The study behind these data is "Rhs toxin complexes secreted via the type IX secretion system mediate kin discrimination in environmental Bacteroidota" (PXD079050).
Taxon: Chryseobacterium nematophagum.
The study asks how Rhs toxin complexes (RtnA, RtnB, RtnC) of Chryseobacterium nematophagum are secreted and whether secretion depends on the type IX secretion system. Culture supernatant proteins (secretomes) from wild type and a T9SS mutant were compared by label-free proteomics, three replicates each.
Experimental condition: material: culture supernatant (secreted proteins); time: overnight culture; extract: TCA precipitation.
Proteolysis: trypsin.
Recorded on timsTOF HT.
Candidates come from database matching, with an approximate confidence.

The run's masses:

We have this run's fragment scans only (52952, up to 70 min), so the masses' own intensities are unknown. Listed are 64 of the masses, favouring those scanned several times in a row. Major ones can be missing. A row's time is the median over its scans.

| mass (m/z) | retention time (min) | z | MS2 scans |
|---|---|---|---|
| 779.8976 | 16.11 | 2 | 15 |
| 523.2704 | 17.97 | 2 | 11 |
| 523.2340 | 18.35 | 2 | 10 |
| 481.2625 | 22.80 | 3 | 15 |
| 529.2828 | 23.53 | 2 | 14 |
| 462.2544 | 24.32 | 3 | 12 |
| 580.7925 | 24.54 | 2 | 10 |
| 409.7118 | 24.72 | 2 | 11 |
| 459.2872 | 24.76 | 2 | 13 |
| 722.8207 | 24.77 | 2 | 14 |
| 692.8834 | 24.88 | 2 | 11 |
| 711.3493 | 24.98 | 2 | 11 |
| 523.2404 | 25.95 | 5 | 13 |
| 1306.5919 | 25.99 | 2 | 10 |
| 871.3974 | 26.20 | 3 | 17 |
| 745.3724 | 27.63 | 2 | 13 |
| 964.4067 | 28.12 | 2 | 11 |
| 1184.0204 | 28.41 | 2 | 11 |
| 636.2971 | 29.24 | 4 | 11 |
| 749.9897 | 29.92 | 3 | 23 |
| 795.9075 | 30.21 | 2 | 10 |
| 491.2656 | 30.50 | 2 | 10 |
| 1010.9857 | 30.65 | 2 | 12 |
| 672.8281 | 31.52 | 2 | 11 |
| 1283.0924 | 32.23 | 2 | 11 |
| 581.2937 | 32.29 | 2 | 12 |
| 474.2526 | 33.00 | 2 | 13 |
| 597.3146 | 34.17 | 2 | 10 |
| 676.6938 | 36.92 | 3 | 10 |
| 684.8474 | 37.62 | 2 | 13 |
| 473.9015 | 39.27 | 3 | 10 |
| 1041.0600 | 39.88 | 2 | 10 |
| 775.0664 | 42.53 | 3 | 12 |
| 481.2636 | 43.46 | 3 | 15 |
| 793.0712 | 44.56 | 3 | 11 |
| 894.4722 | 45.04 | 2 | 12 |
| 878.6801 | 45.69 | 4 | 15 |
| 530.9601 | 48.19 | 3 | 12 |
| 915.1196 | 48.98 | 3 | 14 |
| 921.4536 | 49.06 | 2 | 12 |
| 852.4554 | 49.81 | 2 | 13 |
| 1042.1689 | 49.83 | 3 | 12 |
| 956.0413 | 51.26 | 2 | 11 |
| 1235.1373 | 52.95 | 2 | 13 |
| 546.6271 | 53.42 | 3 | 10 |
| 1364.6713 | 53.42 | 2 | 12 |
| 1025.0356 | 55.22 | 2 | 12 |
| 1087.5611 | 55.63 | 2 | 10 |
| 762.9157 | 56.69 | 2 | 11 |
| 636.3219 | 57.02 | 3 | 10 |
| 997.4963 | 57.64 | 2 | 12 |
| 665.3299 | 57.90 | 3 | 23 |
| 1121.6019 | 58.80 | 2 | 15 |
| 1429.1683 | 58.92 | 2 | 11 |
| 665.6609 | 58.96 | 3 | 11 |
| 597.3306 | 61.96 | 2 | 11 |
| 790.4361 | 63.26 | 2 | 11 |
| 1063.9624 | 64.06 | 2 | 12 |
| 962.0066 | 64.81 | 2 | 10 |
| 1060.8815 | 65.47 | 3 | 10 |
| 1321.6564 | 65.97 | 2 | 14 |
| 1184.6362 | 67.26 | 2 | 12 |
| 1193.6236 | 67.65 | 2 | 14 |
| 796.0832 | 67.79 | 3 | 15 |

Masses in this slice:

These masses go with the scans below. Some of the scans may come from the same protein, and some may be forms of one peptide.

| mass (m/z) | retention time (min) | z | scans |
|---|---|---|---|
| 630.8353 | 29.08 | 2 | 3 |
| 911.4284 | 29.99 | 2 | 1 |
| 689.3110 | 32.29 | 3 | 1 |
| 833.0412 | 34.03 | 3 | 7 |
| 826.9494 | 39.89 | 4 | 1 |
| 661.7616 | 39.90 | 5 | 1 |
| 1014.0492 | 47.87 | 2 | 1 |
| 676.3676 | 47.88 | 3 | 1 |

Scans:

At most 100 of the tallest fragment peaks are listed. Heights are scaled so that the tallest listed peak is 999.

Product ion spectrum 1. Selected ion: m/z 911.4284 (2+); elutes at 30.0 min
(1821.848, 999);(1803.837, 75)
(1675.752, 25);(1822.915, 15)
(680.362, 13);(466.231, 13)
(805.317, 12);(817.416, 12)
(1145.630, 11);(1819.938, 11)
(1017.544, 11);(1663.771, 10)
ID: SAENC(cam)DKSLHTLFGDK (90%)
What each peak is:
y4+ 466.231
y6+ 680.362
b7+ 805.317
y7+ 817.416
y9+ 1017.544
y10+ 1145.630
y14+ 1663.771
b15+ 1675.752
parent+ 1821.848

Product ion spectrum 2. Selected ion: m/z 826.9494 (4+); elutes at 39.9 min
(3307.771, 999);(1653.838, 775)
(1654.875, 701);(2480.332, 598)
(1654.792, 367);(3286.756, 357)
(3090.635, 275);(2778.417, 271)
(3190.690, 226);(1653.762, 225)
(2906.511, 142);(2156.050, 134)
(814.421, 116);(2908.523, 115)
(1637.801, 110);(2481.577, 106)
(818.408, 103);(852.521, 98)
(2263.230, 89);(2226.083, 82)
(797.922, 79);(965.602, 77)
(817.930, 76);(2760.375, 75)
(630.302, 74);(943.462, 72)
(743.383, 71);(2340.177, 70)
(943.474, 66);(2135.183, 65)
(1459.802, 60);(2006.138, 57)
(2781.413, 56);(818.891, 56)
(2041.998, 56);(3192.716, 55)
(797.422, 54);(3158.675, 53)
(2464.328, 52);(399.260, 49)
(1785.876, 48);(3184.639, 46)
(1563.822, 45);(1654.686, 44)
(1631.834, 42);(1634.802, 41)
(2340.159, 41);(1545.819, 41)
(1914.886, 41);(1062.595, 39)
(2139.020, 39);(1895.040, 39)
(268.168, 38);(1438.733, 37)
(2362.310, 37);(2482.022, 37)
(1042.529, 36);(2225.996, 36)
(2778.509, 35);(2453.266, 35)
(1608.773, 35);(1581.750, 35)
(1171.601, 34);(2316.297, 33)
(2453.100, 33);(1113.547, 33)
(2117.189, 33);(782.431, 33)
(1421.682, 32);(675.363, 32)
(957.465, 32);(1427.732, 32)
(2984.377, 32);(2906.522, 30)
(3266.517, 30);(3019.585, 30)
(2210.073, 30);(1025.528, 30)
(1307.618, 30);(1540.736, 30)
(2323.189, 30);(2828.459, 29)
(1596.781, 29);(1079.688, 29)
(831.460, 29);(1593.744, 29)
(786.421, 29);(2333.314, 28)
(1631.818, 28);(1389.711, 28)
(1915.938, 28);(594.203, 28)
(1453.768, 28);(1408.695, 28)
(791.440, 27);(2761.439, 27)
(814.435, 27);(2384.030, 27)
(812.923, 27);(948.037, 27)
ID: ITALKPDIILANKEENNKEQVEALMQHSK (99%)
What each peak is:
b3-H2O+ 268.168
b4+ 399.260
y5+ 630.302
y6+ 743.383
y7+ 814.421
y21+++ 818.408
b8+ 852.521
y8+ 943.462
y16++ 957.465
b9+ 965.602
y9-NH3+ 1025.528
y9+ 1042.529
y24++ 1389.711
y12+ 1427.732
y25++ 1453.768
y27++ 1545.819
y14-H2O+ 1637.801
b18+ 2006.138
y17+ 2041.998
b19-H2O+ 2117.189
b19+ 2135.183
y18-NH3+ 2139.020
y18+ 2156.050
y19-NH3+ 2210.073
b20+ 2263.230
y20+ 2340.159
b21+ 2362.310
y21+ 2453.266
y24-H2O+ 2760.375
y24+ 2778.417
y25+ 2906.511
y26+ 3019.585
y27+ 3090.635
b28+ 3158.675

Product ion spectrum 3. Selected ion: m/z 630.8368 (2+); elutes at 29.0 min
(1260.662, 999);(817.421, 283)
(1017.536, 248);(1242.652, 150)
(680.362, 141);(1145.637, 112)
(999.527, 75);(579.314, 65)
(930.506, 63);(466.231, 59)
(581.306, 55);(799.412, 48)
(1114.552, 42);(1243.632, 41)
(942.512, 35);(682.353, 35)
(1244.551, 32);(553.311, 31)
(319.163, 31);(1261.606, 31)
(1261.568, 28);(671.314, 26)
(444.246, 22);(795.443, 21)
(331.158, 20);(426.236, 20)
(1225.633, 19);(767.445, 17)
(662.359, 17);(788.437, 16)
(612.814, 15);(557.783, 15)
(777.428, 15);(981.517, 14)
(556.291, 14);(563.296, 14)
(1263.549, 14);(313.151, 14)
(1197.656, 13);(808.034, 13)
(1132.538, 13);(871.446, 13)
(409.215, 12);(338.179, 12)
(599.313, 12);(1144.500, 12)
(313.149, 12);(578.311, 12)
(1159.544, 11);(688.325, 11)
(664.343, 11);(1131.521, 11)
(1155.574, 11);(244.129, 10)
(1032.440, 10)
Relative to scan 1, this peptide measures about 561.18 Da lighter. Recurring here: that scan's y4+, y6+, y7+, y9+ and y10+. Shifted by that mass: scan 1's b7+ to 244.129 (b2+ here), b15+ to 1114.552 (b10+ here).
ID: DKSLHTLFGDK (99%)
What each peak is:
b2+ 244.129
b3-H2O+ 313.151
y3+ 319.163
b3+ 331.158
y7++ 409.215
b4-H2O+ 426.236
b4+ 444.246
y4+ 466.231
a5+ 553.311
b10++ 557.783
b5-H2O+ 563.296
y5+ 579.314
b5+ 581.306
y6-H2O+ 662.359
b6-H2O+ 664.343
y6+ 680.362
b6+ 682.353
a7+ 767.445
b7-H2O+ 777.428
b7+ 795.443
y7-H2O+ 799.412
y7+ 817.421
y8+ 930.506
b8+ 942.512
b9-H2O+ 981.517
b9+ 999.527
y9+ 1017.536
b10+ 1114.552
y10+ 1145.637
parent+ 1260.662

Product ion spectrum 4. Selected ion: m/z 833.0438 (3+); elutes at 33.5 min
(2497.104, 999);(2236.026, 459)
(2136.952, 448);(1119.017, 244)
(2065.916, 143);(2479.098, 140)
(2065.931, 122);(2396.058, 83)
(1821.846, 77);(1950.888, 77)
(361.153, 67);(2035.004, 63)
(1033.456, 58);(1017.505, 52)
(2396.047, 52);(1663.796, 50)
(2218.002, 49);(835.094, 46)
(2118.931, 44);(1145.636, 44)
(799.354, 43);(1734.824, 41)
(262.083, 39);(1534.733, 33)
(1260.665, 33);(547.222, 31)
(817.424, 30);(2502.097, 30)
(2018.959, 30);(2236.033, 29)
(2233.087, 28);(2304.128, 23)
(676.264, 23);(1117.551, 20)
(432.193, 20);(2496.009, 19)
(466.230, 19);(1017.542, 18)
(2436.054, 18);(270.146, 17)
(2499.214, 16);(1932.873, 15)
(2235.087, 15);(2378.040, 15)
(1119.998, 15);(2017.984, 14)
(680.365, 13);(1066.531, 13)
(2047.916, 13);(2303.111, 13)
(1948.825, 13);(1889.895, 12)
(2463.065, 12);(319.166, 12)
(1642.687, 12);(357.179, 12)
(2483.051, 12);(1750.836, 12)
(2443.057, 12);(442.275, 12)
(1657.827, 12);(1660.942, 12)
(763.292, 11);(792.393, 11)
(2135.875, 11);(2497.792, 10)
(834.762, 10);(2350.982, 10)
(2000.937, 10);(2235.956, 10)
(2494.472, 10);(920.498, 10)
Compared with scan 1, this peptide measures about 675.27 Da heavier. Recurring here: that scan's y4+, y6+, y7+, y9+, y10+ and y14+. Moved by the same mass: scan 1's b15+ to 2350.982 (b21+ here).
ID: TC(cam)VADESAENC(cam)DKSLHTLFGDK (99%)
What each peak is:
b2+ 262.083
y3+ 319.166
b3+ 361.153
b4+ 432.193
y4+ 466.230
b5+ 547.222
b6+ 676.264
y6+ 680.365
b7+ 763.292
y21+++ 799.354
y7+ 817.424
y9+ 1017.542
y18++ 1033.456
y10+ 1145.636
y11+ 1260.665
y13+ 1534.733
y14+ 1663.796
y15+ 1734.824
y16+ 1821.846
y17-H2O+ 1932.873
y17+ 1950.888
y18-H2O+ 2047.916
y18+ 2065.916
y19-H2O+ 2118.931
y19+ 2136.952
y20-H2O+ 2218.002
b20+ 2235.956
y20+ 2236.026
b21+ 2350.982
y21-H2O+ 2378.040
y21+ 2396.047
parent+ 2497.104

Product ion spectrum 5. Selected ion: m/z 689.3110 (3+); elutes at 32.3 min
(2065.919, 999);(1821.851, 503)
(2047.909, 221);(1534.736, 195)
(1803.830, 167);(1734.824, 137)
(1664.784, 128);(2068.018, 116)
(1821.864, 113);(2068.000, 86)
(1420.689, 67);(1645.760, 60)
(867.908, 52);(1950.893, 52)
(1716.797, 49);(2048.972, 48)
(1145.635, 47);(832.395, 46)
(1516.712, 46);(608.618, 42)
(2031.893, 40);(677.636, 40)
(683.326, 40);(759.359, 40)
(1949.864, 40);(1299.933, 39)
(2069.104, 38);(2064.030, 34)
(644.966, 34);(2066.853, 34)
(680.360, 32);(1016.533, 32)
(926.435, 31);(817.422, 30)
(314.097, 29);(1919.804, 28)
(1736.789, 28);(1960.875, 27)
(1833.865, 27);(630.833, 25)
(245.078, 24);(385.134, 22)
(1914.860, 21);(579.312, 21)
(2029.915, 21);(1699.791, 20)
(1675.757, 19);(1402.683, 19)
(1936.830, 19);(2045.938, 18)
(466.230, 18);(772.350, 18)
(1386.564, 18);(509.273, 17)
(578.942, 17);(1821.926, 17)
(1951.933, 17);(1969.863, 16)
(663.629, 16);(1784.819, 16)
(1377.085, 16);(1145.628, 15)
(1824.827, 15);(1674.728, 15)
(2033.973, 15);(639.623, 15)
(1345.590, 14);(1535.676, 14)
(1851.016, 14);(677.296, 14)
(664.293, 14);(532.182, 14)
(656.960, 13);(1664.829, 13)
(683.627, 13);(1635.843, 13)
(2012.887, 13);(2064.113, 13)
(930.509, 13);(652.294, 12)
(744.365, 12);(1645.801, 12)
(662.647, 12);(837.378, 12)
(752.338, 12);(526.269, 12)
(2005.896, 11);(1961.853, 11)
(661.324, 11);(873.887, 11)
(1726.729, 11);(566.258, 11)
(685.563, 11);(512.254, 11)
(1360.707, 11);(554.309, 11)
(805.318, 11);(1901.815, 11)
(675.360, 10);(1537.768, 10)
Against scan 1, the neutral mass is about 244.07 Da heavier. The peaks in common include scan 1's y4+, y6+, y7+ and y10+. Shifted by that mass: that scan's b15+ to 1919.804 (b17+ here).
ID: DESAENC(cam)DKSLHTLFGDK (99%)
What each peak is:
b2+ 245.078
b3-H2O+ 314.097
b4-H2O+ 385.134
y4+ 466.230
y9++ 509.273
b5+ 532.182
y15+++ 578.942
y5+ 579.312
y11++ 630.833
y6+ 680.360
parent-NH3+++ 683.627
y13-NH3++ 759.359
y7+ 817.422
y14++ 832.395
y15++ 867.908
y8+ 930.509
y10+ 1145.635
b12+ 1386.564
y12-H2O+ 1402.683
y12+ 1420.689
y13-H2O+ 1516.712
y13+ 1534.736
y14-H2O+ 1645.760
y15-H2O+ 1716.797
y15+ 1734.824
y16-H2O+ 1803.830
y16+ 1821.851
b17-H2O+ 1901.815
b17+ 1919.804
y17+ 1950.893
parent+ 2065.919

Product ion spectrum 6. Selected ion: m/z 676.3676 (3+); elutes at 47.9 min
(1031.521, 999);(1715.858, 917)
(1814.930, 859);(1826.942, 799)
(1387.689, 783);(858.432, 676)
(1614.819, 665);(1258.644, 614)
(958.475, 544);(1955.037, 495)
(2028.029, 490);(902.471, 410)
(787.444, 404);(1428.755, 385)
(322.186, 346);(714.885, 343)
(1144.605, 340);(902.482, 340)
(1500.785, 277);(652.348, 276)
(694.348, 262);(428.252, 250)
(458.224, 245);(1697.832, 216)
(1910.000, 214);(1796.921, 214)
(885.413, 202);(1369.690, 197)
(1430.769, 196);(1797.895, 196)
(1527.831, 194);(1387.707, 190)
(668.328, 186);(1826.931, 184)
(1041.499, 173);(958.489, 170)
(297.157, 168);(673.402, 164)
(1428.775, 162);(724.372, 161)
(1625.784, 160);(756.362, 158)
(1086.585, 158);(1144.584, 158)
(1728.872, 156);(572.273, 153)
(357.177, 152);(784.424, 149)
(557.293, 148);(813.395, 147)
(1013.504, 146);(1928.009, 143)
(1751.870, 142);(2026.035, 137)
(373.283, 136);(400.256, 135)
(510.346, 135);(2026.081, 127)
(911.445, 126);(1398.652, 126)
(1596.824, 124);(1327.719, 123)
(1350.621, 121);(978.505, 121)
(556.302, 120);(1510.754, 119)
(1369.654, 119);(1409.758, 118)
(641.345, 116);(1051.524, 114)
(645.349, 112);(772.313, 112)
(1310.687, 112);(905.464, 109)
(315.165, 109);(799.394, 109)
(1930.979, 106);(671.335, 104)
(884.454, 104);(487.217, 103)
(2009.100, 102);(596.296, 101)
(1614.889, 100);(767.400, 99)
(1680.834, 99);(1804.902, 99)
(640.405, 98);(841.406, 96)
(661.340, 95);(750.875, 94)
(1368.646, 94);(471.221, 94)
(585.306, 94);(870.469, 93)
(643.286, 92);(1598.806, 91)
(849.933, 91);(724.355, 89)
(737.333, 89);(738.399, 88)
ID: VIVTNIENIEDNYHLLK (99%)
What each peak is:
int VTN-H2O 297.157
int VTN 315.165
int NIE 357.177
y3+ 373.283
int IVTN 428.252
int TNIE 458.224
int NIEN 471.221
y4+ 510.346
b6+ 640.405
y5+ 673.402
y11++ 694.348
y6+ 787.444
y13-NH3++ 799.394
y14-NH3++ 849.933
y14++ 858.432
b15++ 884.454
y7+ 902.471
y8-H2O+ 1013.504
y8+ 1031.521
y9+ 1144.605
y10+ 1258.644
y11-H2O+ 1369.690
y11+ 1387.689
y12+ 1500.785
y13-H2O+ 1596.824
y13+ 1614.819
y14-H2O+ 1697.832
y14+ 1715.858
y15-H2O+ 1796.921
y15-NH3+ 1797.895
y15+ 1814.930
y16-H2O+ 1910.000
y16+ 1928.009

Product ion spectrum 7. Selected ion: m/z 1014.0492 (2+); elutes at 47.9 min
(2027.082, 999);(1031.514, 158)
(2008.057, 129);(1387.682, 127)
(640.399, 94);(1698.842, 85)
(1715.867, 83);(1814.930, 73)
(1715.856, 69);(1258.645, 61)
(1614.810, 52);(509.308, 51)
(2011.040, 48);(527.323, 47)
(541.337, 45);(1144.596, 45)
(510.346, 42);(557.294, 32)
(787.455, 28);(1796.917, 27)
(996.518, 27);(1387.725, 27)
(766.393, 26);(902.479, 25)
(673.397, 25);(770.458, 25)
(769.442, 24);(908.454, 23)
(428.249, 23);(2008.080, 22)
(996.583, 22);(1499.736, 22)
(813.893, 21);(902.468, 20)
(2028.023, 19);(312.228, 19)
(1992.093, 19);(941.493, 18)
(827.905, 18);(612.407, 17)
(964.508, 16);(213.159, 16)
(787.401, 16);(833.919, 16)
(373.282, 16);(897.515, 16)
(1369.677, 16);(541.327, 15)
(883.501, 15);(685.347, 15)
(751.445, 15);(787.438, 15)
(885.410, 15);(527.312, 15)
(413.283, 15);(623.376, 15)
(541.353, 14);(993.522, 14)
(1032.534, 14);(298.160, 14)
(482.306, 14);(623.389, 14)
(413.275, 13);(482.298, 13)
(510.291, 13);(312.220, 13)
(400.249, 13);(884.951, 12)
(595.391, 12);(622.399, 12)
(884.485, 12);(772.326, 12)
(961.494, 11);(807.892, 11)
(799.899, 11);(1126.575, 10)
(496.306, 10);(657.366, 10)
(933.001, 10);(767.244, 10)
Same neutral mass as scan 6, in a different charge state and at about the same time. Shared peaks include that scan's y7+, y8+, y9+, y10+, y11+, y13+, y14+ and y15+.
ID: VIVTNIENIEDNYHLLK (99%)
What each peak is:
b2+ 213.159
b3+ 312.228
y3+ 373.282
b4+ 413.275
int IVTN 428.249
b5-H2O+ 509.308
b5-NH3+ 510.291
y4+ 510.346
b5+ 527.323
a6+ 612.407
b6-H2O+ 622.399
b6-NH3+ 623.376
b6+ 640.399
y5+ 673.397
y11-H2O++ 685.347
b7-H2O+ 751.445
b7+ 769.442
y6+ 787.438
b14++ 827.905
b8+ 883.501
y7+ 902.468
y16++ 964.508
b9+ 996.583
y8+ 1031.514
y9-H2O+ 1126.575
y9+ 1144.596
y10+ 1258.645
y11-H2O+ 1369.677
y11+ 1387.682
b13-H2O+ 1499.736
y13+ 1614.810
y14-NH3+ 1698.842
y14+ 1715.856
y15-H2O+ 1796.917
y15+ 1814.930
parent+ 2027.082

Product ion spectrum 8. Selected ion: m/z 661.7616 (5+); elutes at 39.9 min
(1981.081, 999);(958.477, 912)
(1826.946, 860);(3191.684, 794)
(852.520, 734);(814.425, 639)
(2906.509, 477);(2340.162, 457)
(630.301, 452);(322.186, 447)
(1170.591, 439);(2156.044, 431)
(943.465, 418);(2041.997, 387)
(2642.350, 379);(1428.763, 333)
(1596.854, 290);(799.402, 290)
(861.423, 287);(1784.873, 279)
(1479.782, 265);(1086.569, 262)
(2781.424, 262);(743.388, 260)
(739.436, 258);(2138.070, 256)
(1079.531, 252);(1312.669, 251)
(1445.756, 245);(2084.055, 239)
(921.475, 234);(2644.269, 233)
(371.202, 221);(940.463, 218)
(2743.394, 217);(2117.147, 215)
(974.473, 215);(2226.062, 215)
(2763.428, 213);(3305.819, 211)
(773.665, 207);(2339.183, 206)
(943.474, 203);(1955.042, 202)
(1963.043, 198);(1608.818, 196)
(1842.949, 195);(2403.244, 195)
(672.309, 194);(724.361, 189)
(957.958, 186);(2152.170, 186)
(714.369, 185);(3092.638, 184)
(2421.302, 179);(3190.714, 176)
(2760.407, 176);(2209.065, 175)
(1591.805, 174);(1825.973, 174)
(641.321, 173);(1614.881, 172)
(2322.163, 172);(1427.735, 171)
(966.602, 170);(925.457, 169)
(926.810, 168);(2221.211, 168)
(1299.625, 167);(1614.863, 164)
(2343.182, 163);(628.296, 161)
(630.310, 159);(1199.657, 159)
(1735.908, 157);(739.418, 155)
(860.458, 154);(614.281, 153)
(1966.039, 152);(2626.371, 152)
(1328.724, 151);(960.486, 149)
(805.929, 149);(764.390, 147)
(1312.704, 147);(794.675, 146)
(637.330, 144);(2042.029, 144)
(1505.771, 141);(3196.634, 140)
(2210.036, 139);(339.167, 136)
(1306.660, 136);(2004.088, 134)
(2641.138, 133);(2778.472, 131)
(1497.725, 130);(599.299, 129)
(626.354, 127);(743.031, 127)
Same neutral mass as scan 2, in a different charge state and at about the same time. The peaks in common include that scan's y6+, y7+, y8+, y12+, y17+, y18+, y20+ and y25+.
ID: ITALKPDIILANKEENNKEQVEALMQHSK (99%)
What each peak is:
y3+ 371.202
y5+ 630.301
y11-H2O++ 641.321
y12++ 714.369
b7+ 739.436
y19+++ 743.031
y6+ 743.388
y7+ 814.425
b8+ 852.520
y8-H2O+ 925.457
y24+++ 926.810
y8+ 943.465
y10+ 1170.591
y12+ 1427.735
y15+ 1784.873
y17+ 2041.997
b19-H2O+ 2117.147
y18+ 2156.044
y19-H2O+ 2209.065
y19-NH3+ 2210.036
y20-H2O+ 2322.163
y20+ 2340.162
y24-H2O+ 2760.407
y25+ 2906.509
y28+ 3191.684

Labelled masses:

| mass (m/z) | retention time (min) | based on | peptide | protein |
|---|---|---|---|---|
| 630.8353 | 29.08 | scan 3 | DKSLHTLFGDK | ALB of Homo sapiens, a contaminant |
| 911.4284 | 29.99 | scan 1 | SAENC(cam)DKSLHTLFGDK | ALB of Homo sapiens, a contaminant |
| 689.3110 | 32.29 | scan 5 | DESAENC(cam)DKSLHTLFGDK | ALB of Homo sapiens, a contaminant |
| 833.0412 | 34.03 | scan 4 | TC(cam)VADESAENC(cam)DKSLHTLFGDK | ALB of Homo sapiens, a contaminant |
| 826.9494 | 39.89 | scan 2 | ITALKPDIILANKEENNKEQVEALMQHSK | Cobalamin-binding protein (A0A3M7L7I1) |
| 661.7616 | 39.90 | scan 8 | ITALKPDIILANKEENNKEQVEALMQHSK | Cobalamin-binding protein (A0A3M7L7I1) |
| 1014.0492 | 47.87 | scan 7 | VIVTNIENIEDNYHLLK | Cobalamin-binding protein (A0A3M7L7I1) |
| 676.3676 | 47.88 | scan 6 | VIVTNIENIEDNYHLLK | Cobalamin-binding protein (A0A3M7L7I1) |

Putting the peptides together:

- Scans 1, 3, 4 and 5: 4 peptides of Albumin (ALB, P02768, Homo sapiens), a common contaminant. These scans cover residues 76-97 of its 609 residues.
- Scans 2, 6, 7 and 8: 2 peptides of Cobalamin-binding protein (D1632_14060, A0A3M7L7I1). These scans cover residues 55-100 of its 245 residues.